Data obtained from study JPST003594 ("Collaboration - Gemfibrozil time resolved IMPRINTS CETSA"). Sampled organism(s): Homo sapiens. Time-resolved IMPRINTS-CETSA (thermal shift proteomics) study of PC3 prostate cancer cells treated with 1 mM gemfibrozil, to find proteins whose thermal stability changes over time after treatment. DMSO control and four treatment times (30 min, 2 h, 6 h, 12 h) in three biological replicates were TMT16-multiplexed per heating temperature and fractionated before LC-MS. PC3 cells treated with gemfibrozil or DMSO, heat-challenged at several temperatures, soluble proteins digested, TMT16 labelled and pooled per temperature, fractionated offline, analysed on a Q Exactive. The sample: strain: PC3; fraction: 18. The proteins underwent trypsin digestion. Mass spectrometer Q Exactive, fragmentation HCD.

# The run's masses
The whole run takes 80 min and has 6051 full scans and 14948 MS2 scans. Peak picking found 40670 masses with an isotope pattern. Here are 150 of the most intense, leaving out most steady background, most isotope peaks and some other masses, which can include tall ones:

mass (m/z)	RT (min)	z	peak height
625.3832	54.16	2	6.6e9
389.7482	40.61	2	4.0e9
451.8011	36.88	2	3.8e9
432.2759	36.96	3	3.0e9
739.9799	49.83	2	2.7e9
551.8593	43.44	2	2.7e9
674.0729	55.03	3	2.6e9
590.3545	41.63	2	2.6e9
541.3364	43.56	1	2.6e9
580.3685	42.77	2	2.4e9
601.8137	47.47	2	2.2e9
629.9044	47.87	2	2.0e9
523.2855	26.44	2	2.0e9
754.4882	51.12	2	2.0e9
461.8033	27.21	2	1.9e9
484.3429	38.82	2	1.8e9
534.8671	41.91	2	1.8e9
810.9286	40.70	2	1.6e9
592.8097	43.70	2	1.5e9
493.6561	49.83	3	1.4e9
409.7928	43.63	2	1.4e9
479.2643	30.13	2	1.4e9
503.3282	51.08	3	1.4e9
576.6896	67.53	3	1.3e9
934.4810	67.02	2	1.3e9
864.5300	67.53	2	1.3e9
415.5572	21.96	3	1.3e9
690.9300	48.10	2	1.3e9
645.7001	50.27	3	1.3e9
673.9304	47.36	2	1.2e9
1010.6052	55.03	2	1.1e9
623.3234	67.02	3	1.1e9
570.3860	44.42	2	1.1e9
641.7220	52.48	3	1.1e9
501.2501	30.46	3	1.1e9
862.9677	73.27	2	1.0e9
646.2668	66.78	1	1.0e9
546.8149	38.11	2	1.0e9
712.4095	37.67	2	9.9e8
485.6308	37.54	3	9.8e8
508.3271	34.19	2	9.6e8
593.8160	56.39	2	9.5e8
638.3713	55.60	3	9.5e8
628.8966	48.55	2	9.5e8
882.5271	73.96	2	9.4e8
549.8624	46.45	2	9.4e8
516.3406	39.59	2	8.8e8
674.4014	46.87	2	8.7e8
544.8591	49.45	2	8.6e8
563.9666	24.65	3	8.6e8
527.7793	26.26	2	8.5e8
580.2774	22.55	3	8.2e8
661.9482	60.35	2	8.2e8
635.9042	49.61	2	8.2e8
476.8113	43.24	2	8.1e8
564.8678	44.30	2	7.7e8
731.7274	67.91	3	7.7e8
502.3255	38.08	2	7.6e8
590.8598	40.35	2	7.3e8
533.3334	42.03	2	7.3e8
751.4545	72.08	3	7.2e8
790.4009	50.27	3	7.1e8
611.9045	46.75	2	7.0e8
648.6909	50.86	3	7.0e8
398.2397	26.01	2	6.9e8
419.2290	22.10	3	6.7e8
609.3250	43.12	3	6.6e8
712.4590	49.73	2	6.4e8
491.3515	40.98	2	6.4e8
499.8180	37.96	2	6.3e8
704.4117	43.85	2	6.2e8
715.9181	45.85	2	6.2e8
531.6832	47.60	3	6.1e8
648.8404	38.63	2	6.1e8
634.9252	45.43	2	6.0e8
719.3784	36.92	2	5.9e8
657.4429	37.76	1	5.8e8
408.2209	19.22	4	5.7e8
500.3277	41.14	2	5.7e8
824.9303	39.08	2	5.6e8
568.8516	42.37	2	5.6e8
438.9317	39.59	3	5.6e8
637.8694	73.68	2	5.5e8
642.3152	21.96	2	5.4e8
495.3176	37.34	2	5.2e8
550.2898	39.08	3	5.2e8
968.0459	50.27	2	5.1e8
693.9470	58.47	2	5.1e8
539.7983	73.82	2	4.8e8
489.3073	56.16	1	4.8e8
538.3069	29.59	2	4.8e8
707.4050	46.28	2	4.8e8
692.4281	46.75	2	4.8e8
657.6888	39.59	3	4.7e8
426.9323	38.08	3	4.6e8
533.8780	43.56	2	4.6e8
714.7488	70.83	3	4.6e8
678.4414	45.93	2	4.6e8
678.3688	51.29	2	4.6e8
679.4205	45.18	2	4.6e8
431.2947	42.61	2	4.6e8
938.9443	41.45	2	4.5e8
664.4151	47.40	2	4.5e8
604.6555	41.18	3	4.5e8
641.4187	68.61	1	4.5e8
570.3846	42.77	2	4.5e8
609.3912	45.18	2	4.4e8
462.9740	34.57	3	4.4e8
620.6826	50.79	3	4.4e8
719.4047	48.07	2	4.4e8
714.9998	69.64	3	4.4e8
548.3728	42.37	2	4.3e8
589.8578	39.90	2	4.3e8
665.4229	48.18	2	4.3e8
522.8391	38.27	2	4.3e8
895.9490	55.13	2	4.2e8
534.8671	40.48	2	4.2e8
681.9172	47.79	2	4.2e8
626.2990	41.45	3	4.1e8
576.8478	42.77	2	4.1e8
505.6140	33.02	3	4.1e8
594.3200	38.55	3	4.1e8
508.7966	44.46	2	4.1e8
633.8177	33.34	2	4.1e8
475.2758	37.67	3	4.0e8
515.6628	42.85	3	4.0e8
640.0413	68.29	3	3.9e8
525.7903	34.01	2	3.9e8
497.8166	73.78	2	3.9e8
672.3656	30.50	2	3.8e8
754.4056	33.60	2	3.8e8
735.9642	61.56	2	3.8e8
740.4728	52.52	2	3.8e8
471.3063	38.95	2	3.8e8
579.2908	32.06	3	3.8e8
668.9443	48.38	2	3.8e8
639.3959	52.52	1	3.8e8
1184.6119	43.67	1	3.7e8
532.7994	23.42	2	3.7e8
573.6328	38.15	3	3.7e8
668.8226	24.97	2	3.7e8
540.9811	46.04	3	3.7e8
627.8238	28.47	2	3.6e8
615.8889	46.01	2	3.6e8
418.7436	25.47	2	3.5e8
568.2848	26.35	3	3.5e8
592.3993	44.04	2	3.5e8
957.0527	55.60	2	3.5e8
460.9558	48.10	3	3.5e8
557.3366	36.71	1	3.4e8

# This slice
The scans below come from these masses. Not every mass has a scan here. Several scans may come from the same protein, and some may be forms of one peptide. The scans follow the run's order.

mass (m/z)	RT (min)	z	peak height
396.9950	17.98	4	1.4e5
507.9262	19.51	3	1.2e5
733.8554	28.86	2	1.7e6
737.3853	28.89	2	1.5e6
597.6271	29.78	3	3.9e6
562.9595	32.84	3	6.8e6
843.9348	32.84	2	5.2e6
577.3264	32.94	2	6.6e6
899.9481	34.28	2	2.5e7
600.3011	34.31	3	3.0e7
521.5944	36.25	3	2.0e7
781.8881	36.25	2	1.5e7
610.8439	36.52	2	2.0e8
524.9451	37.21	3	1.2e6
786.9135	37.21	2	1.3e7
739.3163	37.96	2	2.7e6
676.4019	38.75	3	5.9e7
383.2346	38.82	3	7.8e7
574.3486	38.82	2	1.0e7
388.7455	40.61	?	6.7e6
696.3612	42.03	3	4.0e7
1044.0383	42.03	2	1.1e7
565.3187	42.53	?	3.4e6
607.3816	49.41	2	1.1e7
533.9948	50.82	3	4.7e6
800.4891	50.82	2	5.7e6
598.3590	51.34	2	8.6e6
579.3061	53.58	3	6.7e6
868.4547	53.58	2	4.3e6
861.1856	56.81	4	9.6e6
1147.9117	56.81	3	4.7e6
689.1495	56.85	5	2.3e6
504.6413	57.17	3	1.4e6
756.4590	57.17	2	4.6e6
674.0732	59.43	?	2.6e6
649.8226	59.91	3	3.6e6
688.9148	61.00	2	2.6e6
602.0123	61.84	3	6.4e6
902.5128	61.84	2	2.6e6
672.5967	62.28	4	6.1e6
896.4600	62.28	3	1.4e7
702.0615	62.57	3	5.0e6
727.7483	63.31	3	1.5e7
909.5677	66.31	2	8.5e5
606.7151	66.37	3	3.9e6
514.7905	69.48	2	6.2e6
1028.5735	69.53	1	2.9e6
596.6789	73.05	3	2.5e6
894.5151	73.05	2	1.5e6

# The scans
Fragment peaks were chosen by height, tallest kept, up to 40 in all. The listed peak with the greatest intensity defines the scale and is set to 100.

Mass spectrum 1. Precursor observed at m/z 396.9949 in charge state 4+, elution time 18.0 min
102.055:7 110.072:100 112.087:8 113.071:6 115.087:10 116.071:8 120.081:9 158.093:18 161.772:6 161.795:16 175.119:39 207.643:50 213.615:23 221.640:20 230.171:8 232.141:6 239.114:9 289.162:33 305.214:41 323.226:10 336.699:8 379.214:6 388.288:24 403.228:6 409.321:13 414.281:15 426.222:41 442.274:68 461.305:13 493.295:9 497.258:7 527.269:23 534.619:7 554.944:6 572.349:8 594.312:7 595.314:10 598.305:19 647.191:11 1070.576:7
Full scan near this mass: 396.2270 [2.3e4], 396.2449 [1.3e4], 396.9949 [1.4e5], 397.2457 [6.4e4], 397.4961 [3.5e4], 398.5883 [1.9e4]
Ion assignments: 175.119: y1+ +R | 232.141: y2+ +G | 289.162: y3+ +G | 426.222: y4+ +H | 213.615: y4++ | 527.269: y5+ +T | 598.305: y6+ +A | 572.349: y8++ +LK[TMTpro] | 442.274: b1+ +[TMTpro]-H | 221.640: b1++ | 158.093: y1-NH3+ | 414.281: a1+ | 239.114: internal TH | 110.072: imm. H | 112.087: imm. R-NH3 | 305.214: intact tag
Top candidate: [TMTpro]-HLK[TMTpro]ATHGGR
P(correct): 0.99
Competing matches: none
From: Adenine phosphoribosyltransferase (APRT, P07741)

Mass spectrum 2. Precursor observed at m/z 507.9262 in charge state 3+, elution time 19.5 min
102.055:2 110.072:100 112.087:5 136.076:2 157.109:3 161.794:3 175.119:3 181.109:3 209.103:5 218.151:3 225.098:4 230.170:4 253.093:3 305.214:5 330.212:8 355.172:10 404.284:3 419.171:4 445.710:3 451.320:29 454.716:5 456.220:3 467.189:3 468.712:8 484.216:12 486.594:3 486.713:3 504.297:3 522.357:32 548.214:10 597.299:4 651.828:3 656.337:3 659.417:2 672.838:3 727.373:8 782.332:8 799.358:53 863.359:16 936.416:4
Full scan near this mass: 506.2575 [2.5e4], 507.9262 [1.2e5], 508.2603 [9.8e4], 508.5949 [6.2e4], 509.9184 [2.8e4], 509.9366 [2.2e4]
Ion assignments: 451.320: y1+ +K[TMTpro] | 522.357: y2+ +A | 659.417: y3+ +H | 330.212: y3++ | 419.171: b3+ +RM[Oxidation]D | 548.214: b4+ +E | 863.359: b7+ +ISD | 355.172: b3-CH4SO+ | 484.216: b4-CH4SO+ | 597.299: b5-CH4SO+ | 799.358: b7-CH4SO+ | 936.416: b8-CH4SO+ | 486.594: p-CH4SO+++ | 181.109: internal HA-CO | 209.103: internal HA | 225.098: internal DH-CO | 253.093: internal DH | 102.055: imm. E | 110.072: imm. H | 112.087: imm. R-NH3 | 305.214: intact tag
Top candidate: RM[Oxidation]DEISDHAK[TMTpro]
P(correct): 0.99
Competing matches: none
From: Eukaryotic translation initiation factor 5 (EIF5, P55010)

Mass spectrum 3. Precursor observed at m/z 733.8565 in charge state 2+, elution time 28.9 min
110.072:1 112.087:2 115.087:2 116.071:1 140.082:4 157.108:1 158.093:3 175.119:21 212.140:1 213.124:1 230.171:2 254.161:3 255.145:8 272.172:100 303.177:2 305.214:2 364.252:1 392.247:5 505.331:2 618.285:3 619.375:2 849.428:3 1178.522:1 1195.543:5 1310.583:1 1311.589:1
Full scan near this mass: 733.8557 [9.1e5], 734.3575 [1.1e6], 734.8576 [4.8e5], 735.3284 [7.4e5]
Ion assignments: 175.119: y1+ +R | 272.172: y2+ +P | 618.285: y6+ | 392.247: b1+ +[TMTpro]-S | 505.331: b2+ +L | 619.375: b3+ +N | 849.428: b5+ +DD | 1195.543: b9+ | 157.108: y1-H2O+ | 158.093: y1-NH3+ | 254.161: y2-H2O+ | 255.145: y2-NH3+ | 1178.522: b9-NH3+ | 364.252: a1+ | 112.087: imm. R-NH3 | 305.214: intact tag
Top candidate: [TMTpro]-SLNDDGSSDPR
P(correct): 0.99
Competing matches: none
From: Atrophin-1 (ATN1, P54259)

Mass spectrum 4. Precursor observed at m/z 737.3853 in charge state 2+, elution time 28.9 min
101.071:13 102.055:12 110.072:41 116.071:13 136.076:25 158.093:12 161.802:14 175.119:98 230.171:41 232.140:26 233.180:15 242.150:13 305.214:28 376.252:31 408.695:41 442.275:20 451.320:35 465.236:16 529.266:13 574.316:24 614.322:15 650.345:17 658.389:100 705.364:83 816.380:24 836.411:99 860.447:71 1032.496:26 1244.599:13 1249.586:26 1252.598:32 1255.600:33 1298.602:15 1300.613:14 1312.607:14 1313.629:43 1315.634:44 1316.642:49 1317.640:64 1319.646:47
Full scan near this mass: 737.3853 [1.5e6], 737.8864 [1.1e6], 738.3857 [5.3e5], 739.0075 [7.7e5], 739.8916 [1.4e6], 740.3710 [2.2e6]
Ion assignments: 175.119: y1+ +R | 658.389: y5+ | 860.447: y7+ +SD | 1032.496: y9+ +GD | 442.275: b1+ +[TMTpro]-H | 614.322: b3+ +GD | 816.380: b5+ +SD | 408.695: b5++ | 465.236: b6++ +L | 529.266: b7++ +Q | 158.093: y1-NH3+ | 101.071: imm. Q | 102.055: imm. E | 110.072: imm. H | 305.214: intact tag
Top candidate: [TMTpro]-HGDSDLQLER
P(correct): 0.99
Competing matches: none
From: Tubulin beta-4B chain (TUBB4B, P68371) (or a close relative)

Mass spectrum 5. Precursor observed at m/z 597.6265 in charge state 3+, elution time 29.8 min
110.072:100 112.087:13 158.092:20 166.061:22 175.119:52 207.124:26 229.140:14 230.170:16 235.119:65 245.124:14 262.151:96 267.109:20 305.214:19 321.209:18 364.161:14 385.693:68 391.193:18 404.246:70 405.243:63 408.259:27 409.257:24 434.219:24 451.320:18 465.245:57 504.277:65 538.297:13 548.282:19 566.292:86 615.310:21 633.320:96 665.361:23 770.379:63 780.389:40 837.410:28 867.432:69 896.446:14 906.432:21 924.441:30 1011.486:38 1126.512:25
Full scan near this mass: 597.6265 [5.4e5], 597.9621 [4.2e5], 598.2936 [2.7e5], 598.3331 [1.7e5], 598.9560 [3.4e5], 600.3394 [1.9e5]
Ion assignments: 175.119: y1+ +R | 262.151: y2+ +S | 391.193: y3+ +E | 504.277: y4+ +L | 633.320: y5+ +E | 770.379: y6+ +H | 385.693: y6++ | 867.432: y7+ +P | 434.219: y7++ | 1011.486: y9+ +GS | 1126.512: y10+ +D | 465.245: b1+ +[TMTpro]-C[Carbamidomethyl] | 566.292: b2+ +T | 665.361: b3+ +V | 780.389: b4+ +D | 837.410: b5+ +G | 924.441: b6+ +S | 158.092: y1-NH3+ | 245.124: y2-NH3+ | 615.310: y5-H2O+ | 548.282: b2-H2O+ | 906.432: b6-H2O+ | 538.297: a2+ | 896.446: a6+ | 207.124: internal PH-CO | 235.119: internal PH | 267.109: internal HE | 364.161: internal PHE | 110.072: imm. H | 112.087: imm. R-NH3 | 305.214: intact tag
Top candidate: [TMTpro]-C[Carbamidomethyl]TVDGSPHELESR
P(correct): 0.99
Competing matches: none
From: Striatin-4 (STRN4, Q9NRL3)

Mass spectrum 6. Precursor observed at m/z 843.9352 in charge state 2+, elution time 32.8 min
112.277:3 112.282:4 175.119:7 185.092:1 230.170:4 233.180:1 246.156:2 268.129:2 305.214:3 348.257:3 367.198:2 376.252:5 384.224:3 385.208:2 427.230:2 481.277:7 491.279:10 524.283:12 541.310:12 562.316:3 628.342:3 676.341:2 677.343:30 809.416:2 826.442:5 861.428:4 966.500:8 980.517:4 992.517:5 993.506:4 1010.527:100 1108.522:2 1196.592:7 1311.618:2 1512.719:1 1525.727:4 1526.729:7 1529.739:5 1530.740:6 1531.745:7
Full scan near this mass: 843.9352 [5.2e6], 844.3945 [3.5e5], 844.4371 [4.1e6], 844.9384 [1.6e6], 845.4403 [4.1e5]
Ion assignments: 175.119: y1+ +R | 246.156: y2+ +A | 541.310: y5+ +PPT | 628.342: y6+ +S | 826.442: y8+ +PT | 1010.527: y10+ +PS | 1196.592: y12+ +AD | 1311.618: y13+ +D | 376.252: b1+ +[TMTpro]-A | 491.279: b2+ +D | 562.316: b3+ +A | 677.343: b4+ +D | 861.428: b6+ +PS | 427.230: y4-NH3+ | 524.283: y5-NH3+ | 809.416: y8-NH3+ | 992.517: y10-H2O+ | 993.506: y10-NH3+ | 1108.522: y11-NH3+ | 348.257: a1+ | 185.092: internal PS | 367.198: internal PPTA | 305.214: intact tag
Top candidate: [TMTpro]-ADADPSPTSPPTAR
P(correct): 0.99
Competing matches: none
From: Uridine-cytidine kinase-like 1 (UCKL1, Q9NWZ5)

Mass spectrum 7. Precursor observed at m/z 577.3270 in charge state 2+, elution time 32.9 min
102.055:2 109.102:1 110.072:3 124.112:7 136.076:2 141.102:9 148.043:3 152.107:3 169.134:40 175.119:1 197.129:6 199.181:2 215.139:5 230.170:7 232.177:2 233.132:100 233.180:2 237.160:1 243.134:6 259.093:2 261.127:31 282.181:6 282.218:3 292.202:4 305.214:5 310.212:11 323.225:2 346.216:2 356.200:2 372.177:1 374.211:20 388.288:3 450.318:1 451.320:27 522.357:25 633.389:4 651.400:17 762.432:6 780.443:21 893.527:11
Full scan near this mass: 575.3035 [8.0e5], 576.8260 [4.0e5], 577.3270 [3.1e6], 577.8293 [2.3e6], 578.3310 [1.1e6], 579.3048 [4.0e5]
Ion assignments: 451.320: y1+ +K[TMTpro] | 522.357: y2+ +A | 651.400: y3+ +E | 780.443: y4+ +E | 893.527: y5+ +I | 261.127: b2+ +M[Oxidation]I | 374.211: b3+ +I | 633.389: y3-H2O+ | 762.432: y4-H2O+ | 197.129: b2-CH4SO+ | 310.212: b3-CH4SO+ | 356.200: b3-H2O+ | 233.132: a2+ | 346.216: a3+ | 215.139: internal IE-CO | 243.134: internal IE | 259.093: internal EE | 372.177: internal IEE | 102.055: imm. E | 305.214: intact tag
Top candidate: M[Oxidation]IIEEAK[TMTpro]
P(correct): 0.80
Competing matches: M[Oxidation]LLEEAK[TMTpro] (prob. 0.15)
The sequence fits with Ile and with Leu.
From: T-complex protein 1 subunit epsilon (CCT5, P48643) (or a close relative)

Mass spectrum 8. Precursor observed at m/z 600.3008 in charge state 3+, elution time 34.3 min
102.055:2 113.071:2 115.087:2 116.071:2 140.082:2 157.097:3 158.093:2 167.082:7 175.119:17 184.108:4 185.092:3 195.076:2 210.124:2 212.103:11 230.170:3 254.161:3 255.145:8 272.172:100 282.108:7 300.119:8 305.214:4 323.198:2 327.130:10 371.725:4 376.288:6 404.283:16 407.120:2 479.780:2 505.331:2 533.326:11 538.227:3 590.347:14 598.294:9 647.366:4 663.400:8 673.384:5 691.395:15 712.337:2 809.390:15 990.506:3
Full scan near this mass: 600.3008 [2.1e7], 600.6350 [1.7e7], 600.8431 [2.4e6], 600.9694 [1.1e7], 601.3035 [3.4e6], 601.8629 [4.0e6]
Ion assignments: 175.119: y1+ +R | 272.172: y2+ +P | 598.294: y5+ +PND | 712.337: y6+ +N | 809.390: y7+ +P | 404.283: b1+ +[TMTpro]-V | 533.326: b2+ +E | 590.347: b3+ +G | 691.395: b4+ +T | 990.506: b7+ +PSD | 158.093: y1-NH3+ | 254.161: y2-H2O+ | 255.145: y2-NH3+ | 673.384: b4-H2O+ | 376.288: a1+ | 505.331: a2+ | 663.400: a4+ | 157.097: internal PS-CO | 167.082: internal PS-H2O | 184.108: internal PN-CO | 185.092: internal PS | 212.103: internal PN | 282.108: internal PSD-H2O | 300.119: internal PSD | 327.130: internal DPN | 538.227: internal PNPND | 102.055: imm. E | 305.214: intact tag
Top candidate: [TMTpro]-VEGTPSDPNPNDPR
P(correct): 0.99
Competing matches: none
From: Mannose-1-phosphate guanylyltransferase regulatory subunit alpha (GMPPA, Q96IJ6)

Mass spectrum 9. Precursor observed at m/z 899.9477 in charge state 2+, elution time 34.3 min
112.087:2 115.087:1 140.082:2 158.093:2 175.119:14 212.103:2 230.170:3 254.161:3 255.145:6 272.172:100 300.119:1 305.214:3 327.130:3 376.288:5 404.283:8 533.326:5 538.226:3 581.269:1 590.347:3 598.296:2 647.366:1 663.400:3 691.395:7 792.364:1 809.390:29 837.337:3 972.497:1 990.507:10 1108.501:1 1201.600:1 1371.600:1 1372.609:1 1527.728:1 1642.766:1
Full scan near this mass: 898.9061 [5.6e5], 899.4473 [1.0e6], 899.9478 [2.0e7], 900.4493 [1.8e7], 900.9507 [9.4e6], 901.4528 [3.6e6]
Same neutral mass as scan 8, in a different charge state and at about the same time. Shared peaks include scan 8's b2+, b3+, b4+, b7+, y1+, y2+, y5+ and y7+.
Ion assignments: 175.119: y1+ +R | 272.172: y2+ +P | 598.296: y5+ +PND | 809.390: y7+ +PN | 1108.501: y10+ +PSD | 404.283: b1+ +[TMTpro]-V | 533.326: b2+ +E | 590.347: b3+ +G | 691.395: b4+ +T | 990.507: b7+ +PSD | 1201.600: b9+ +PN | 1527.728: b12+ +PND | 158.093: y1-NH3+ | 254.161: y2-H2O+ | 255.145: y2-NH3+ | 581.269: y5-NH3+ | 792.364: y7-NH3+ | 972.497: b7-H2O+ | 376.288: a1+ | 663.400: a4+ | 212.103: internal PN | 300.119: internal PSD | 327.130: internal DPN | 538.226: internal PNPND | 112.087: imm. R-NH3 | 305.214: intact tag
Top candidate: [TMTpro]-VEGTPSDPNPNDPR
P(correct): 0.99
Competing matches: none
From: Mannose-1-phosphate guanylyltransferase regulatory subunit alpha (GMPPA, Q96IJ6)

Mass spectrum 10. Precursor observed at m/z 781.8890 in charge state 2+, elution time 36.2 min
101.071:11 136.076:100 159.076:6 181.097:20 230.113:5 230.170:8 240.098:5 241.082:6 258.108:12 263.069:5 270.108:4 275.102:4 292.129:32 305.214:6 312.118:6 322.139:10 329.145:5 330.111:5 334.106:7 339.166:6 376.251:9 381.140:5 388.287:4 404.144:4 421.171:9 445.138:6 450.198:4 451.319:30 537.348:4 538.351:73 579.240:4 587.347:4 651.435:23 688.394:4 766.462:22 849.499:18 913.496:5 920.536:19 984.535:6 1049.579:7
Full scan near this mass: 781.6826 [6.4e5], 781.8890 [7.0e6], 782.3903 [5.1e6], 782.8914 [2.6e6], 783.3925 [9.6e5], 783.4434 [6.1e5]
Ion assignments: 451.319: y1+ +K[TMTpro] | 538.351: y2+ +S | 651.435: y3+ +I | 766.462: y4+ +D | 913.496: y5+ +M[Oxidation] | 984.535: y6+ +A | 159.076: b2+ +SA | 322.139: b3+ +Y | 450.198: b4+ +Q | 579.240: b5+ +E | 849.499: y5-CH4SO+ | 920.536: y6-CH4SO+ | 1049.579: y7-CH4SO+ | 230.113: internal QE-CO | 240.098: internal QE-H2O | 258.108: internal QE | 263.069: internal M[Oxidation]D | 292.129: internal YQ | 329.145: internal QEA | 334.106: internal AM[Oxidation]D | 421.171: internal YQE | 101.071: imm. Q | 136.076: imm. Y | 305.214: intact tag
Top candidate: SAYQEAM[Oxidation]DISK[TMTpro]
P(correct): 0.99
Competing matches: none
From: 14-3-3 protein sigma (SFN, P31947)

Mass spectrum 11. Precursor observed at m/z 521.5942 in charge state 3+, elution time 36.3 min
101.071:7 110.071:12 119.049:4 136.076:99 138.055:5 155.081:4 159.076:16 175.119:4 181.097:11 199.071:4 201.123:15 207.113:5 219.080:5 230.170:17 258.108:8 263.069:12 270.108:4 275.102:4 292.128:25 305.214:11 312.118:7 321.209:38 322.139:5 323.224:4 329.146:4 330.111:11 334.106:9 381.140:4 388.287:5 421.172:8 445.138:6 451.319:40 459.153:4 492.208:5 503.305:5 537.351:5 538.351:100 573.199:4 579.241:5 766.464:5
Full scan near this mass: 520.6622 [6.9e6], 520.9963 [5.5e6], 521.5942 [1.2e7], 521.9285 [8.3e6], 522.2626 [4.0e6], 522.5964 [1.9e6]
Same neutral mass as scan 10, in a different charge state and at about the same time. The peaks in common include that scan's b2+, b3+, b5+, y1+, y2+ and y4+.
Ion assignments: 451.319: y1+ +K[TMTpro] | 538.351: y2+ +S | 766.464: y4+ +DI | 159.076: b2+ +SA | 322.139: b3+ +Y | 579.241: b5+ +QE | 201.123: internal IS | 219.080: internal AM[Oxidation] | 258.108: internal QE | 263.069: internal M[Oxidation]D | 292.128: internal YQ | 329.146: internal QEA | 334.106: internal AM[Oxidation]D | 421.172: internal YQE | 492.208: internal AYQE | 101.071: imm. Q | 136.076: imm. Y | 305.214: intact tag
Top candidate: SAYQEAM[Oxidation]DISK[TMTpro]
P(correct): 0.99
Competing matches: none
From: 14-3-3 protein sigma (SFN, P31947)

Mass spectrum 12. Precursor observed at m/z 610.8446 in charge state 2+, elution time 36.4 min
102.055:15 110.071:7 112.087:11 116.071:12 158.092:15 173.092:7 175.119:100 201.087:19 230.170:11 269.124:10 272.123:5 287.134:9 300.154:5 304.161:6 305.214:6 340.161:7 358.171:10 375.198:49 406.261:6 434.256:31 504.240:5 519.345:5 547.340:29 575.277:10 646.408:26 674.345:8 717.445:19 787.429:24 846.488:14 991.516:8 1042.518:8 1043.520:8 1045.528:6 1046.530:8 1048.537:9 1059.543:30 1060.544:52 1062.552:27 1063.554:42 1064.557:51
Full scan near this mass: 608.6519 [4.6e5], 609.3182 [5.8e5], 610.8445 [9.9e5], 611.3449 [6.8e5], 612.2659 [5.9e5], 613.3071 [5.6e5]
Ion assignments: 175.119: y1+ +R | 304.161: y2+ +E | 375.198: y3+ +A | 504.240: y4+ +E | 575.277: y5+ +A | 674.345: y6+ +V | 787.429: y7+ +I | 434.256: b1+ +[TMTpro]-E | 547.340: b2+ +I | 646.408: b3+ +V | 717.445: b4+ +A | 846.488: b5+ +E | 158.092: y1-NH3+ | 287.134: y2-NH3+ | 358.171: y3-NH3+ | 406.261: a1+ | 519.345: a2+ | 173.092: internal AE-CO | 201.087: internal AE | 272.123: internal AEA | 300.154: internal VAE | 102.055: imm. E | 112.087: imm. R-NH3 | 305.214: intact tag
Top candidate: [TMTpro]-EIVAEAER
P(correct): 0.99
Competing matches: none
From: Eukaryotic translation initiation factor 5 (EIF5, P55010)

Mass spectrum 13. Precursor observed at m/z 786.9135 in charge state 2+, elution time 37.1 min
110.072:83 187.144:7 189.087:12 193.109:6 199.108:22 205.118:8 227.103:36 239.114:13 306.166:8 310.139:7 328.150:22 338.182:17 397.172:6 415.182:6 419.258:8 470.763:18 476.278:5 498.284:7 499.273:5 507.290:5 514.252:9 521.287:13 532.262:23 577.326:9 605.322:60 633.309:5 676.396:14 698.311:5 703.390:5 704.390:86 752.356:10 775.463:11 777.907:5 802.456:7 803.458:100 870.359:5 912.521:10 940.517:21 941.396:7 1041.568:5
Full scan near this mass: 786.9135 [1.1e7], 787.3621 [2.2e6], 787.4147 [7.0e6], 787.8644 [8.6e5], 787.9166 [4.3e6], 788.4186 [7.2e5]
Ion assignments: 205.118: y2+ +SV | 306.166: y3+ +T | 532.262: y5+ +PE | 633.309: y6+ +T | 419.258: b1+ +[TMTpro]-N | 476.278: b2+ +G | 605.322: b3+ +E | 704.390: b4+ +V | 803.458: b5+ +V | 940.517: b6+ +H | 470.763: b6++ | 1041.568: b7+ +T | 521.287: b7++ | 514.252: y5-H2O+ | 752.356: y7-H2O+ | 577.326: a3+ | 676.396: a4+ | 775.463: a5+ | 912.521: a6+ | 777.907: p-H2O++ | 189.087: internal TS | 199.108: internal TP | 227.103: internal PE | 239.114: internal HT | 310.139: internal TPE-H2O | 328.150: internal TPE | 338.182: internal VHT | 415.182: internal PETS | 110.072: imm. H
Top candidate: [TMTpro]-NGEVVHTPETSV
P(correct): 0.99
Competing matches: none
From: Monocarboxylate transporter 4 (SLC16A3, O15427)

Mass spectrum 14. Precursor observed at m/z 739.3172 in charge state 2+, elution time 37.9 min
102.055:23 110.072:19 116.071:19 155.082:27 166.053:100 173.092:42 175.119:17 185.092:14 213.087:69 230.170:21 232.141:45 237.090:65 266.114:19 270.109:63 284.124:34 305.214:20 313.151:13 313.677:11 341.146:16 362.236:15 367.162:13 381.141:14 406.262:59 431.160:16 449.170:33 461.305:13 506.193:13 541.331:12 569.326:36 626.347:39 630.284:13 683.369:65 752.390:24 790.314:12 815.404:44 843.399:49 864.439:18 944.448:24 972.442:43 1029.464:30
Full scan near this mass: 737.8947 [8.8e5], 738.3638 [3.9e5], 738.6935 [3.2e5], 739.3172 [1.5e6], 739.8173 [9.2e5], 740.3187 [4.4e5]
Ion assignments: 166.053: y1+ +M[Oxidation] | 237.090: y2+ +A | 449.170: y4+ +PD | 506.193: y5+ +G | 406.262: b1+ +[TMTpro]-T | 569.326: b2+ +Y | 626.347: b3+ +G | 683.369: b4+ +G | 843.399: b5+ +C[Carbamidomethyl] | 972.442: b6+ +E | 1029.464: b7+ +G | 173.092: y2-CH4SO+ | 431.160: y4-H2O+ | 541.331: a2+ | 815.404: a5+ | 944.448: a6+ | 155.082: internal GP | 185.092: internal PD-CO | 213.087: internal PD | 266.114: internal EGP-H2O | 270.109: internal GPD | 284.124: internal EGP | 341.146: internal GPDA | 102.055: imm. E | 305.214: intact tag
Top candidate: [TMTpro]-TYGGC[Carbamidomethyl]EGPDAM[Oxidation]
P(correct): 0.99
Competing matches: none
From: Elongin-C (ELOC, Q15369)

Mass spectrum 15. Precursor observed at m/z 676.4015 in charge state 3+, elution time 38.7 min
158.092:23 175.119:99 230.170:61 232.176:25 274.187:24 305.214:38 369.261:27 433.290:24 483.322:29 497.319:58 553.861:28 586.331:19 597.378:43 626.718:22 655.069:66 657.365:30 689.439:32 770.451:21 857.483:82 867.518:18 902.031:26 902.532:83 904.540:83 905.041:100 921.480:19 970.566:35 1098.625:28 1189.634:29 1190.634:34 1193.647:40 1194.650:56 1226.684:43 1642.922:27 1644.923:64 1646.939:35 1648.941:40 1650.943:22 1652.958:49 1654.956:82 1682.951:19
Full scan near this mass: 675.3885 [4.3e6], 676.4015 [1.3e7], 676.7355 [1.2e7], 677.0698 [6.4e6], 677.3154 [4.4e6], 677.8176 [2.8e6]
Ion assignments: 175.119: y1+ +R | 274.187: y2+ +V | 921.480: y8+ | 369.261: b1++ +[TMTpro]-K[TMTpro] | 433.290: b2++ +Q | 497.319: b3++ +Q | 553.861: b4++ +I | 597.378: b5++ +S | 689.439: b7++ +LA | 158.092: y1-NH3+ | 586.331: y5-CH4SO+ | 657.365: y6-CH4SO+ | 770.451: y7-CH4SO+ | 857.483: y8-CH4SO+ | 970.566: y9-CH4SO+ | 1098.625: y10-CH4SO+ | 1226.684: y11-CH4SO+ | 655.069: p-CH4SO+++ | 305.214: intact tag
Top candidate: [TMTpro]-K[TMTpro]QQISLATQM[Oxidation]VR
P(correct): 0.99
Competing matches: none
From: T-complex protein 1 subunit epsilon (CCT5, P48643)

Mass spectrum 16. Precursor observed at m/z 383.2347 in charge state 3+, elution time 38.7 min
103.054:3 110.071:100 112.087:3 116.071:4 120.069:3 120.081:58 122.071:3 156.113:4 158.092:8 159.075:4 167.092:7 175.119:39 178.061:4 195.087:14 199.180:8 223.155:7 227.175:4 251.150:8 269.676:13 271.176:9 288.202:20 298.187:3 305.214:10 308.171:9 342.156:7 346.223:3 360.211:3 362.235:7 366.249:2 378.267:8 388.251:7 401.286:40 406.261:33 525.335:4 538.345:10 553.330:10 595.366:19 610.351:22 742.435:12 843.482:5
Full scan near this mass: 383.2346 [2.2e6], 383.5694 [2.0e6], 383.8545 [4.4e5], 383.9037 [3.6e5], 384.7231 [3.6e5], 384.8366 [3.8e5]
Ion assignments: 175.119: y1+ +R | 288.202: y2+ +L | 401.286: y3+ +L | 538.345: y4+ +H | 269.676: y4++ | 595.366: y5+ +G | 298.187: y5++ | 742.435: y6+ +F | 406.261: b1+ +[TMTpro]-T | 553.330: b2+ +F | 610.351: b3+ +G | 158.092: y1-NH3+ | 271.176: y2-NH3+ | 378.267: a1+ | 525.335: a2+ | 167.092: internal GH-CO | 195.087: internal GH | 199.180: internal LL-CO | 223.155: internal HL-CO | 227.175: internal LL | 251.150: internal HL | 308.171: internal GHL | 342.156: internal FGH | 110.071: imm. H | 112.087: imm. R-NH3 | 120.081: imm. F | 305.214: intact tag
Top candidate: [TMTpro]-TFGHLLR
P(correct): 0.99
Competing matches: none
From: 26S proteasome non-ATPase regulatory subunit 2 (PSMD2, Q13200)

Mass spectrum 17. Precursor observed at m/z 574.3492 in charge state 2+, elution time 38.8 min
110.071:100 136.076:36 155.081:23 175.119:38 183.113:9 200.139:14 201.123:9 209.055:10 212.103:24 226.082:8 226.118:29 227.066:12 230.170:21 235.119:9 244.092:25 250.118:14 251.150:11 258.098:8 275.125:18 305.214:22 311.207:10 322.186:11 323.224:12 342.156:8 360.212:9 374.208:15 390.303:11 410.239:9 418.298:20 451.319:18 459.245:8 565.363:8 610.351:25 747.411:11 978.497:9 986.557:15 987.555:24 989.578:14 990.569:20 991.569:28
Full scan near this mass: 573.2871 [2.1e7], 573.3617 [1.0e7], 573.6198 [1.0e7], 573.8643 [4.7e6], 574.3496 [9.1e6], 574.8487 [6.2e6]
Ion assignments: 175.119: y1+ +R | 610.351: b3+ +[TMTpro]-TFG | 747.411: b4+ +H | 374.208: b4++ | 342.156: internal FGH | 110.071: imm. H | 305.214: intact tag
Top candidate: [TMTpro]-TFGHLLR
P(correct): 0.80
Competing matches: none
From: 26S proteasome non-ATPase regulatory subunit 2 (PSMD2, Q13200), if the peptide is right

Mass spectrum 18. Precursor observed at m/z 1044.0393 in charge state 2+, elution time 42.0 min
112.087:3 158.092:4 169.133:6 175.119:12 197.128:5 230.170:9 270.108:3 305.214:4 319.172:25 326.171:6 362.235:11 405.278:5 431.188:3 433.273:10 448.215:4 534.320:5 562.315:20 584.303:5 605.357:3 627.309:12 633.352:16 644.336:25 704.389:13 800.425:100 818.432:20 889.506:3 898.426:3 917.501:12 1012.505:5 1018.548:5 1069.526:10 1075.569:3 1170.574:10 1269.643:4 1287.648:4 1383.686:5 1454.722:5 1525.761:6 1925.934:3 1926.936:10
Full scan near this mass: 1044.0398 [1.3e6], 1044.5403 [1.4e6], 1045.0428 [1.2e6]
Ion assignments: 175.119: y1+ +R | 319.172: y3+ +GS | 448.215: y4+ +E | 644.336: y6+ +PV | 800.425: y8+ +GV | 1012.505: y10+ +PD | 1069.526: y11+ +G | 1170.574: y12+ +T | 1269.643: y13+ +V | 1383.686: y14+ +N | 1454.722: y15+ +A | 1525.761: y16+ +A | 362.235: b1+ +[TMTpro]-G | 433.273: b2+ +A | 562.315: b3+ +E | 633.352: b4+ +A | 704.389: b5+ +A | 818.432: b6+ +N | 917.501: b7+ +V | 1018.548: b8+ +T | 1075.569: b9+ +G | 1287.648: b11+ +PD | 158.092: y1-NH3+ | 431.188: y4-NH3+ | 627.309: y6-NH3+ | 898.426: y9-NH3+ | 405.278: a2+ | 534.320: a3+ | 605.357: a4+ | 889.506: a7+ | 169.133: internal VP-CO | 197.128: internal VP | 270.108: internal GPD | 326.171: internal PVE | 112.087: imm. R-NH3 | 305.214: intact tag
Top candidate: [TMTpro]-GAEAANVTGPDGVPVEGSR
P(correct): 0.99
Competing matches: none
From: Y-box-binding protein 3 (YBX3, P16989)

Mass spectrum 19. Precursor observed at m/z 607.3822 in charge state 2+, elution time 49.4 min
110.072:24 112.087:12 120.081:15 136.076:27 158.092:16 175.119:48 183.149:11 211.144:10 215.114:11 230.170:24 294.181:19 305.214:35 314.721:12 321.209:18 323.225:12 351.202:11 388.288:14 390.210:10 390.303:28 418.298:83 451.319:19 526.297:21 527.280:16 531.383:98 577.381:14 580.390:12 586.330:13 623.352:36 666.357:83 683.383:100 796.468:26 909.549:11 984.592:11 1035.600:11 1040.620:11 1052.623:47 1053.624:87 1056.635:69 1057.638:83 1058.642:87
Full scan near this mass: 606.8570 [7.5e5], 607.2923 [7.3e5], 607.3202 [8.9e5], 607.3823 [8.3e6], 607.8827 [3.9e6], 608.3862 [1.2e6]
Ion assignments: 175.119: y1+ +R | 390.210: y4+ +GTG | 586.330: y6+ +PV | 683.383: y7+ +P | 796.468: y8+ +L | 418.298: b1+ +[TMTpro]-L | 531.383: b2+ +L | 158.092: y1-NH3+ | 215.114: y2-NH3+ | 666.357: y7-NH3+ | 390.303: a1+ | 294.181: internal PPV | 351.202: internal PPVG | 112.087: imm. R-NH3 | 305.214: intact tag
Top candidate: [TMTpro]-LLPPVGTGR
P(correct): 0.99
Competing matches: none
From: Uridine-cytidine kinase-like 1 (UCKL1, Q9NWZ5)

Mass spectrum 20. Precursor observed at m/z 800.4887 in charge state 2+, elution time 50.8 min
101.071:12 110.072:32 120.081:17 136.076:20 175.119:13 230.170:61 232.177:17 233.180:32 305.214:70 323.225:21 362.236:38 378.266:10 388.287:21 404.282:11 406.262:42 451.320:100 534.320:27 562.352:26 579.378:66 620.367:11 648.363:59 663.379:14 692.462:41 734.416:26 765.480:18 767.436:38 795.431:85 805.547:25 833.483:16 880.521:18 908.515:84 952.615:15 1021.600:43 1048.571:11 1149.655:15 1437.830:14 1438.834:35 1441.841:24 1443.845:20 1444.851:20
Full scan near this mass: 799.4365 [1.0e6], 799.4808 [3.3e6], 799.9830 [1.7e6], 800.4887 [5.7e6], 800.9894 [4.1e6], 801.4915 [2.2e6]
Ion assignments: 451.320: y1+ +K[TMTpro] | 579.378: y2+ +Q | 692.462: y3+ +I | 805.547: y4+ +L | 952.615: y5+ +F | 406.262: b1+ +[TMTpro]-T | 534.320: b2+ +Q | 648.363: b3+ +N | 795.431: b4+ +F | 908.515: b5+ +L | 1021.600: b6+ +I | 1149.655: b7+ +Q | 562.352: y2-NH3+ | 378.266: a1+ | 620.367: a3+ | 767.436: a4+ | 880.521: a5+ | 101.071: imm. Q | 120.081: imm. F | 305.214: intact tag
Top candidate: [TMTpro]-TQNFLIQK[TMTpro]
P(correct): 0.99
Competing matches: none
From: B-cell lymphoma/leukemia 10 (BCL10, O95999)

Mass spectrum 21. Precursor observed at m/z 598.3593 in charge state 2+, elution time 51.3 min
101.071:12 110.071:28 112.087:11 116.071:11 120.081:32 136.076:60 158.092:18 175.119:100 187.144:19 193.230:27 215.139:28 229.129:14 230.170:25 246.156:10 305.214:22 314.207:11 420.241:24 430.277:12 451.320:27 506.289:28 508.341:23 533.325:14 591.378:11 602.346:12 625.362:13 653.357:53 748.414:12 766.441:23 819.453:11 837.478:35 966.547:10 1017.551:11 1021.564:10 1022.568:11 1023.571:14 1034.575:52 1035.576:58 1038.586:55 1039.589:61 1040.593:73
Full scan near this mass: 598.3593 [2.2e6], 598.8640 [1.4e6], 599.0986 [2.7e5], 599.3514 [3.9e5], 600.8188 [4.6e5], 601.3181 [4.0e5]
Ion assignments: 175.119: y1+ +R | 246.156: y2+ +A | 430.277: y4+ +AL | 506.289: b2+ +[TMTpro]-SN | 653.357: b3+ +F | 766.441: b4+ +L | 837.478: b5+ +A | 158.092: y1-NH3+ | 229.129: y2-NH3+ | 625.362: a3+ | 112.087: imm. R-NH3 | 120.081: imm. F | 305.214: intact tag
Top candidate: [TMTpro]-SNFLALAR
P(correct): 0.99
Competing matches: none
From: 26S proteasome non-ATPase regulatory subunit 2 (PSMD2, Q13200)

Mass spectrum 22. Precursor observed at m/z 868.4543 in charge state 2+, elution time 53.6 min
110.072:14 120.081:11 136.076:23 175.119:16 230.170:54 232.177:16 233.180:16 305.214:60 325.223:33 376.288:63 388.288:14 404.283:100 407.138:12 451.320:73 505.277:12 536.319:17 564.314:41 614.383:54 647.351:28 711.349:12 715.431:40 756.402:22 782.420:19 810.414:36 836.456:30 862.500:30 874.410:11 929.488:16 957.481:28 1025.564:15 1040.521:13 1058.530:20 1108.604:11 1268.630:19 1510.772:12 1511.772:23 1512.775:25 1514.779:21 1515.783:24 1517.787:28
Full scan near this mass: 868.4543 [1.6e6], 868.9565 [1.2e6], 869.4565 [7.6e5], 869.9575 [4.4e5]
Ion assignments: 451.320: y1+ +K[TMTpro] | 614.383: y2+ +Y | 715.431: y3+ +T | 862.500: y4+ +F | 1025.564: y5+ +Y | 404.283: b1+ +[TMTpro]-V | 564.314: b2+ +C[Carbamidomethyl] | 711.349: b3+ +M[Oxidation] | 874.410: b4+ +Y | 1108.604: y6-CH4SO+ | 1268.630: y7-CH4SO+ | 647.351: b3-CH4SO+ | 810.414: b4-CH4SO+ | 957.481: b5-CH4SO+ | 1058.530: b6-CH4SO+ | 376.288: a1+ | 536.319: a2+ | 836.456: p-CH4SO++ | 120.081: imm. F | 136.076: imm. Y | 305.214: intact tag
Top candidate: [TMTpro]-VC[Carbamidomethyl]M[Oxidation]YFTYK[TMTpro]
P(correct): 0.99
Competing matches: none
From: Elongin-C (ELOC, Q15369)

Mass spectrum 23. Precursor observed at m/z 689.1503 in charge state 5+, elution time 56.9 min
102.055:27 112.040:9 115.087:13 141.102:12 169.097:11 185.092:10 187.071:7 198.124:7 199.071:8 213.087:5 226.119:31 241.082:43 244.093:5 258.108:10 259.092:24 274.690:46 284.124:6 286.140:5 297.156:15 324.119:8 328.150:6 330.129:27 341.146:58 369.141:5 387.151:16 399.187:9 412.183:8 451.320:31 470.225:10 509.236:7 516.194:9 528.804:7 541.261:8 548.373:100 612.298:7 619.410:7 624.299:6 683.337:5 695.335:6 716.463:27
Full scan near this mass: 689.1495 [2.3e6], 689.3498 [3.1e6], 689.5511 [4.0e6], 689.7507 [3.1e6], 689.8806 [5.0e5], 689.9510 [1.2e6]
Ion assignments: 451.320: y1+ +K[TMTpro] | 548.373: y2+ +P | 274.690: y2++ | 619.410: y3+ +A | 716.463: y4+ +P | 528.804: y7++ +PQD | 259.092: b2+ +[Acetyl]-SE | 330.129: b3+ +A | 387.151: b4+ +G | 516.194: b5+ +E | 241.082: b2-H2O+ | 369.141: b4-H2O+ | 102.055: a1+ | 141.102: internal AP-CO | 169.097: internal AP | 185.092: internal DP-CO | 187.071: internal GE | 198.124: internal PQ-CO | 213.087: internal DP | 226.119: internal PQ | 244.093: internal QD | 258.108: internal EAG | 284.124: internal DPA | 297.156: internal PQA | 328.150: internal PTE | 341.146: internal PQD | 399.187: internal APTE | 412.183: internal APQD | 470.225: internal PTEAA | 509.236: internal PQDPA | 541.261: internal PTEAAA | 624.299: internal PQAPTE
Top candidate: [Acetyl]-SEAGEATTTTTTTLPQAPTEAAAAAPQDPAPK[TMTpro]
P(correct): 0.90
Competing matches: none
From: Y-box-binding protein 3 (YBX3, P16989)

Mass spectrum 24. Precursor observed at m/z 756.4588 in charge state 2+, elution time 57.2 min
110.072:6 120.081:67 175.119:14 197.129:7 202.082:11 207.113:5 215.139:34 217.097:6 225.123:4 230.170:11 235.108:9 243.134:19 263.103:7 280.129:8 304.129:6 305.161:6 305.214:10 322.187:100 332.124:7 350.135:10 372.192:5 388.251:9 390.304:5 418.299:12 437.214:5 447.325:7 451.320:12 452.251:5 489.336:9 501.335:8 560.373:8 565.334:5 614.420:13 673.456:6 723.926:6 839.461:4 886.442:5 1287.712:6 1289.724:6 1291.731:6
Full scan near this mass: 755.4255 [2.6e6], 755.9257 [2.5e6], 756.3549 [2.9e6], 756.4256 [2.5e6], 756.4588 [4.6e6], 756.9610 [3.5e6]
Ion assignments: 451.320: y1+ +K[TMTpro] | 839.461: y4+ +C[Carbamidomethyl]LD | 418.299: b1+ +[TMTpro]-L | 489.336: b2+ +A | 560.373: b3+ +A | 673.456: b4+ +L | 390.304: a1+ | 305.214: intact tag
Top candidate: [TMTpro]-LAALC[Carbamidomethyl]LDK[TMTpro]
P(correct): 0.90
Competing matches: none
From: F-box/LRR-repeat protein 18 (FBXL18, Q96ME1)

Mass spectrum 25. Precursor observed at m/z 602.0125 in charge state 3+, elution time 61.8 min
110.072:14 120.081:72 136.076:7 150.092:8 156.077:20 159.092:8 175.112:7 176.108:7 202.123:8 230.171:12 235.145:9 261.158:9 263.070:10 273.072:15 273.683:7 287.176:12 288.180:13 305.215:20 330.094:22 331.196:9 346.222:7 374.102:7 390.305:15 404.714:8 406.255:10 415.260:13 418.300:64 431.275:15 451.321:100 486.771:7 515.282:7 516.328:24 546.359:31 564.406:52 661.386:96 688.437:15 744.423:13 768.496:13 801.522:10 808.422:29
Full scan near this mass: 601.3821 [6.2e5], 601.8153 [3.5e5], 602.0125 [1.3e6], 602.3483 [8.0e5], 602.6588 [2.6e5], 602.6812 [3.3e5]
Ion assignments: 451.321: y1+ +K[TMTpro] | 564.406: y2+ +I | 768.496: y4+ +GF | 418.300: b1+ +[TMTpro]-L | 546.359: b2+ +Q | 661.386: b3+ +D | 808.422: b4+ +M[Oxidation] | 744.423: b4-CH4SO+ | 390.305: a1+ | 261.158: internal FI | 263.070: internal DM[Oxidation] | 120.081: imm. F | 305.215: intact tag
Top candidate: [TMTpro]-LQDM[Oxidation]LDGFIK[TMTpro]
P(correct): 0.99
Competing matches: none
From: Eukaryotic translation initiation factor 5 (EIF5, P55010)

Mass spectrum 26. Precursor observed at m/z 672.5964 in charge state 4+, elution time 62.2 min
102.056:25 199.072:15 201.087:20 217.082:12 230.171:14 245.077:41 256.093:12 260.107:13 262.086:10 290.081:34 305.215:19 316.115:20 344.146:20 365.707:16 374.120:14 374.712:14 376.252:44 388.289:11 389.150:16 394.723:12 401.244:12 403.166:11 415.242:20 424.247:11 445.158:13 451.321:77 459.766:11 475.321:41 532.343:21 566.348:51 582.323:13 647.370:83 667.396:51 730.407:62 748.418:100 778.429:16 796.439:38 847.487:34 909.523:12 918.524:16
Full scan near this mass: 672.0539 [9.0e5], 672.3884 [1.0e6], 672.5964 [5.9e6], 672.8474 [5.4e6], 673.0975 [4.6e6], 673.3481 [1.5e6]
Ion assignments: 451.321: y1+ +K[TMTpro] | 566.348: y2+ +D | 667.396: y3+ +T | 796.439: y4+ +E | 909.523: y5+ +I | 376.252: b1+ +[TMTpro]-A | 475.321: b2+ +V | 532.343: b3+ +G | 647.370: b4+ +D | 748.418: b5+ +T | 847.487: b6+ +V | 918.524: b7+ +A | 778.429: y4-H2O+ | 730.407: b5-H2O+ | 199.072: internal DT-H2O | 201.087: internal AE | 217.082: internal DT | 245.077: internal ED | 260.107: internal VC[Carbamidomethyl] | 262.086: internal C[Carbamidomethyl]E-CO | 290.081: internal C[Carbamidomethyl]E | 316.115: internal AED | 344.146: internal DEV | 374.120: internal EDE | 389.150: internal VC[Carbamidomethyl]E | 403.166: internal C[Carbamidomethyl]EI | 445.158: internal AEDE | 102.056: imm. E | 305.215: intact tag
Top candidate: [TMTpro]-AVGDTVAEDEVVC[Carbamidomethyl]EIETDK[TMTpro]
P(correct): 0.99
Competing matches: none
From: Dihydrolipoyllysine-residue succinyltransferase component of 2-oxoglutarate dehydrogenase complex, mitochondrial (DLST, P36957)

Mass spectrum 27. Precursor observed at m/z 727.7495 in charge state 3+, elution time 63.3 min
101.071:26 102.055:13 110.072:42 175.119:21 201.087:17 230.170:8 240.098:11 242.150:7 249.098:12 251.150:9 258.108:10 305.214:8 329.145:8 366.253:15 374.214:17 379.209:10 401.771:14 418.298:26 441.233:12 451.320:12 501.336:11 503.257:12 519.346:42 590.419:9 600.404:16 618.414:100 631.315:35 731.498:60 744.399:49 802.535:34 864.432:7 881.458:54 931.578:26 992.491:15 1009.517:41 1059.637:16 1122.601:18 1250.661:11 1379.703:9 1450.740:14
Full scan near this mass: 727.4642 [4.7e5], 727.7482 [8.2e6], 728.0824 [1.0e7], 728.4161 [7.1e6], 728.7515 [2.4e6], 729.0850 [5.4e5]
Ion assignments: 175.119: y1+ +R | 374.214: y3+ +QA | 503.257: y4+ +E | 631.315: y5+ +Q | 744.399: y6+ +L | 881.458: y7+ +H | 441.233: y7++ | 1009.517: y8+ +Q | 1122.601: y9+ +I | 1250.661: y10+ +Q | 1379.703: y11+ +E | 1450.740: y12+ +A | 418.298: b1+ +[TMTpro]-L | 519.346: b2+ +T | 618.414: b3+ +V | 731.498: b4+ +I | 802.535: b5+ +A | 931.578: b6+ +E | 1059.637: b7+ +Q | 864.432: y7-NH3+ | 992.491: y8-NH3+ | 501.336: b2-H2O+ | 600.404: b3-H2O+ | 590.419: a3+ | 201.087: internal AE | 240.098: internal EQ-H2O | 242.150: internal QI | 251.150: internal HL | 258.108: internal EQ | 329.145: internal AEQ | 379.209: internal IQH | 101.071: imm. Q | 102.055: imm. E | 110.072: imm. H | 305.214: intact tag
Top candidate: [TMTpro]-LTVIAEQIQHLQEQAR
P(correct): 0.99
Competing matches: none
From: Uncharacterized protein C1orf50 (C1orf50, Q9BV19)

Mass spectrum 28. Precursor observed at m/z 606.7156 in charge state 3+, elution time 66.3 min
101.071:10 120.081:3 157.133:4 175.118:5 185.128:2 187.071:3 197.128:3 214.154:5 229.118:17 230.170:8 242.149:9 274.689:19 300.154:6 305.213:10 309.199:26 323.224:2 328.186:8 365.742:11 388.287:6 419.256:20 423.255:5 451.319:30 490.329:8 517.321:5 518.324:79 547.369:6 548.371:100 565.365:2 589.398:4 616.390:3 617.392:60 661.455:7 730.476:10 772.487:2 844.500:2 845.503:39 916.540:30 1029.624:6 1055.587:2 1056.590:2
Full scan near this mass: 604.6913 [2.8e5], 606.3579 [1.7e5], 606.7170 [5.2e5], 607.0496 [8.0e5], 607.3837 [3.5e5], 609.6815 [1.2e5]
Ion assignments: 451.319: y1+ +K[TMTpro] | 548.371: y2+ +P | 274.689: y2++ | 661.455: y3+ +L | 419.256: b1+ +[TMTpro]-N | 518.324: b2+ +V | 617.392: b3+ +V | 730.476: b4+ +L | 845.503: b5+ +D | 916.540: b6+ +A | 1029.624: b7+ +L | 772.487: y4-NH3+ | 490.329: a2+ | 589.398: a3+ | 157.133: internal AL-CO | 185.128: internal AL | 187.071: internal DA | 214.154: internal LQ-CO | 229.118: internal LD | 242.149: internal LQ | 300.154: internal LDA | 328.186: internal VLD | 101.071: imm. Q | 305.213: intact tag
Top candidate: [TMTpro]-NVVLDALQLPK[TMTpro]
P(correct): 0.99
Competing matches: none
From: F-box/LRR-repeat protein 18 (FBXL18, Q96ME1)

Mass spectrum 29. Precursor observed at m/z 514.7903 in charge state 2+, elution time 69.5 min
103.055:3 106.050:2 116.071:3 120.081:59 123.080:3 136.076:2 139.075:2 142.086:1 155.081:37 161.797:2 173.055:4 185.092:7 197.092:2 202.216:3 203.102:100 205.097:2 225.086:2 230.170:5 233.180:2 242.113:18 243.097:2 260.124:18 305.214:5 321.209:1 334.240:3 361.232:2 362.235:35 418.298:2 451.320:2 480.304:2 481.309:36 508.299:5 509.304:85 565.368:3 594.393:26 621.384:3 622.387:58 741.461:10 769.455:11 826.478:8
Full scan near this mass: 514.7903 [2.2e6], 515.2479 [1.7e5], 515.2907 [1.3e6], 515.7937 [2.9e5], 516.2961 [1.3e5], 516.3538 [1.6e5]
Ion assignments: 106.050: y1+ +S | 203.102: y2+ +P | 260.124: y3+ +G | 362.235: b1+ +[TMTpro]-G | 509.304: b2+ +F | 622.387: b3+ +L | 769.455: b4+ +F | 826.478: b5+ +G | 185.092: y2-H2O+ | 242.113: y3-H2O+ | 334.240: a1+ | 481.309: a2+ | 594.393: a3+ | 741.461: a4+ | 155.081: internal GP | 205.097: internal FG | 120.081: imm. F | 305.214: intact tag
Top candidate: [TMTpro]-GFLFGPS
P(correct): 0.98
Competing matches: none
From: Adenine phosphoribosyltransferase (APRT, P07741)

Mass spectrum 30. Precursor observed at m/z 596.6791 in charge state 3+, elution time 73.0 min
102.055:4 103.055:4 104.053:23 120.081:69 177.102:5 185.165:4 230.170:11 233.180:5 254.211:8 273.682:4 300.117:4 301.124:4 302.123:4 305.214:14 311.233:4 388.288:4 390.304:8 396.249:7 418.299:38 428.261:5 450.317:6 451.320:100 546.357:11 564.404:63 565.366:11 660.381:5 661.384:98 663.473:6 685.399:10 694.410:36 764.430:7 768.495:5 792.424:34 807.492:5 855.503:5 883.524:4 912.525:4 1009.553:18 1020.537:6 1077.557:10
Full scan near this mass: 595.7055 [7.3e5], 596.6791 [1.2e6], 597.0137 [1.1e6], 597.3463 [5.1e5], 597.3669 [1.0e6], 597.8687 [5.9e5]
Relative to scan 25, the neutral mass is about 16.00 Da lighter. Recurring here: scan 25's b1+, b2+, b3+, y1+, y2+ and y4+. Moved by the same mass: that scan's b4+ to 792.424.
Ion assignments: 451.320: y1+ +K[TMTpro] | 564.404: y2+ +I | 768.495: y4+ +GF | 883.524: y5+ +D | 418.299: b1+ +[TMTpro]-L | 546.357: b2+ +Q | 661.384: b3+ +D | 792.424: b4+ +M | 1020.537: b6+ +LD | 1077.557: b7+ +G | 390.304: a1+ | 764.430: a4+ | 104.053: imm. M | 120.081: imm. F | 305.214: intact tag
Top candidate: [TMTpro]-LQDMLDGFIK[TMTpro]
P(correct): 0.99
Competing matches: none
From: Eukaryotic translation initiation factor 5 (EIF5, P55010)
Likely co-fragmented peptide: [TMTpro]-LFEISDIVIK[TMTpro] (3+, m/z 595.71): 565.366: b2+ | 663.473: y3+ | 694.410: b3+ | 807.492: b4+ | 1009.553: b6+

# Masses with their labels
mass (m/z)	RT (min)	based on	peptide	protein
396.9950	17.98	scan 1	[TMTpro]-HLK[TMTpro]ATHGGR	APRT
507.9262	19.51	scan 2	RM[Oxidation]DEISDHAK[TMTpro]	EIF5
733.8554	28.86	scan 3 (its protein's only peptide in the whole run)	[TMTpro]-SLNDDGSSDPR	ATN1 (rests on one peptide)
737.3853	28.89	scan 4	[TMTpro]-HGDSDLQLER	TUBB4B (or a close relative)
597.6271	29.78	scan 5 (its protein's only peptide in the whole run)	[TMTpro]-C[Carbamidomethyl]TVDGSPHELESR	STRN4 (rests on one peptide)
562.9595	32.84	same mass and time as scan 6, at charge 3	[TMTpro]-ADADPSPTSPPTAR	UCKL1
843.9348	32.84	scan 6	[TMTpro]-ADADPSPTSPPTAR	UCKL1
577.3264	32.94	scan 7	M[Oxidation]IIEEAK[TMTpro] (I or L uncertain)	CCT5 (or a close relative)
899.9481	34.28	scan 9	[TMTpro]-VEGTPSDPNPNDPR	GMPPA
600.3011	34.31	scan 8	[TMTpro]-VEGTPSDPNPNDPR	GMPPA
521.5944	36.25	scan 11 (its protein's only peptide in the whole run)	SAYQEAM[Oxidation]DISK[TMTpro]	SFN (rests on one peptide)
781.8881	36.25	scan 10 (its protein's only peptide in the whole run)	SAYQEAM[Oxidation]DISK[TMTpro]	SFN (rests on one peptide)
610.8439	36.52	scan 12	[TMTpro]-EIVAEAER	EIF5
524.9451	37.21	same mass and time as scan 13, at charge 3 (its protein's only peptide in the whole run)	[TMTpro]-NGEVVHTPETSV	SLC16A3 (rests on one peptide)
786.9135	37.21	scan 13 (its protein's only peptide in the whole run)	[TMTpro]-NGEVVHTPETSV	SLC16A3 (rests on one peptide)
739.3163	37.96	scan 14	[TMTpro]-TYGGC[Carbamidomethyl]EGPDAM[Oxidation]	ELOC
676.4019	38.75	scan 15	[TMTpro]-K[TMTpro]QQISLATQM[Oxidation]VR	CCT5
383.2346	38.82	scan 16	[TMTpro]-TFGHLLR	PSMD2
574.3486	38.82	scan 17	[TMTpro]-TFGHLLR (uncertain)	PSMD2, if the peptide is right
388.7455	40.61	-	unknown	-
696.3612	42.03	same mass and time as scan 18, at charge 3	[TMTpro]-GAEAANVTGPDGVPVEGSR	YBX3
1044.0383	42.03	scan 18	[TMTpro]-GAEAANVTGPDGVPVEGSR	YBX3
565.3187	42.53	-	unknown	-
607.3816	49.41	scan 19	[TMTpro]-LLPPVGTGR	UCKL1
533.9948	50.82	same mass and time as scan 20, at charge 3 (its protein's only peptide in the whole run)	[TMTpro]-TQNFLIQK[TMTpro]	BCL10 (rests on one peptide)
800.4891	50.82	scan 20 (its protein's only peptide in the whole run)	[TMTpro]-TQNFLIQK[TMTpro]	BCL10 (rests on one peptide)
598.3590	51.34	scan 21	[TMTpro]-SNFLALAR	PSMD2
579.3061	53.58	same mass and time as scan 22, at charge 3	[TMTpro]-VC[Carbamidomethyl]M[Oxidation]YFTYK[TMTpro]	ELOC
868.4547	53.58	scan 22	[TMTpro]-VC[Carbamidomethyl]M[Oxidation]YFTYK[TMTpro]	ELOC
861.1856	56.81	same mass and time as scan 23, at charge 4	[Acetyl]-SEAGEATTTTTTTLPQAPTEAAAAAPQDPAPK[TMTpro]	YBX3
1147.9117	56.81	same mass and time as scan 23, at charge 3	[Acetyl]-SEAGEATTTTTTTLPQAPTEAAAAAPQDPAPK[TMTpro]	YBX3
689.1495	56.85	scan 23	[Acetyl]-SEAGEATTTTTTTLPQAPTEAAAAAPQDPAPK[TMTpro]	YBX3
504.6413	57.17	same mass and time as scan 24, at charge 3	[TMTpro]-LAALC[Carbamidomethyl]LDK[TMTpro]	FBXL18
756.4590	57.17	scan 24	[TMTpro]-LAALC[Carbamidomethyl]LDK[TMTpro]	FBXL18
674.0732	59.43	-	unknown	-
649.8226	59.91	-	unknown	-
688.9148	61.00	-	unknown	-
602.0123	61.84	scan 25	[TMTpro]-LQDM[Oxidation]LDGFIK[TMTpro]	EIF5
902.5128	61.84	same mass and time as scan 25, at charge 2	[TMTpro]-LQDM[Oxidation]LDGFIK[TMTpro]	EIF5
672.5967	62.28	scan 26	[TMTpro]-AVGDTVAEDEVVC[Carbamidomethyl]EIETDK[TMTpro]	DLST
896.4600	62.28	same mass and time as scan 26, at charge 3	[TMTpro]-AVGDTVAEDEVVC[Carbamidomethyl]EIETDK[TMTpro]	DLST
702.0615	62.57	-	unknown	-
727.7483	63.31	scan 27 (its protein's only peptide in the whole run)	[TMTpro]-LTVIAEQIQHLQEQAR	C1orf50 (rests on one peptide)
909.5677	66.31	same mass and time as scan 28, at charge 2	[TMTpro]-NVVLDALQLPK[TMTpro]	FBXL18
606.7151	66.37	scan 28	[TMTpro]-NVVLDALQLPK[TMTpro]	FBXL18
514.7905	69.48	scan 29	[TMTpro]-GFLFGPS	APRT
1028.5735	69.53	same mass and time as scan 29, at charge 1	[TMTpro]-GFLFGPS	APRT
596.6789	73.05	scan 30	[TMTpro]-LQDMLDGFIK[TMTpro]	EIF5
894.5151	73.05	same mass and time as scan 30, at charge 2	[TMTpro]-LQDMLDGFIK[TMTpro]	EIF5

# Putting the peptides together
- Scans 1 and 29: 2 peptides of Adenine phosphoribosyltransferase (APRT, P07741). These scans cover residues 49-57 and 68-74 of its 180 residues.
- Scans 2, 12, 25 and 30: 3 peptides of Eukaryotic translation initiation factor 5 (EIF5, P55010). These scans cover residues 85-94, 215-224 and 262-269 of its 431 residues.
- Scans 6 and 19: 2 peptides of Uridine-cytidine kinase-like 1 (UCKL1, Q9NWZ5). These scans cover residues 8-21 and 47-55 of its 548 residues.
- Scans 7 and 15: 2 peptides of T-complex protein 1 subunit epsilon (CCT5, P48643). These scans cover residues 393-399 and 514-525 of its 541 residues. 1 of the peptides could also come from a close relative.
- Scans 14 and 22: 2 peptides of Elongin-C (ELOC, Q15369). These scans cover residues 7-17 and 73-80 of its 112 residues.
- Scans 16 and 21: 2 peptides of 26S proteasome non-ATPase regulatory subunit 2 (PSMD2, Q13200). These scans cover residues 328-335 and 674-680 of its 908 residues. Scan 17 may belong here too.
- Scans 18 and 23: 2 peptides of Y-box-binding protein 3 (YBX3, P16989). These scans cover residues 2-33 and 151-169 of its 372 residues.
- Scans 24 and 28: 2 peptides of F-box/LRR-repeat protein 18 (FBXL18, Q96ME1). These scans cover residues 59-66 and 289-299 of its 718 residues.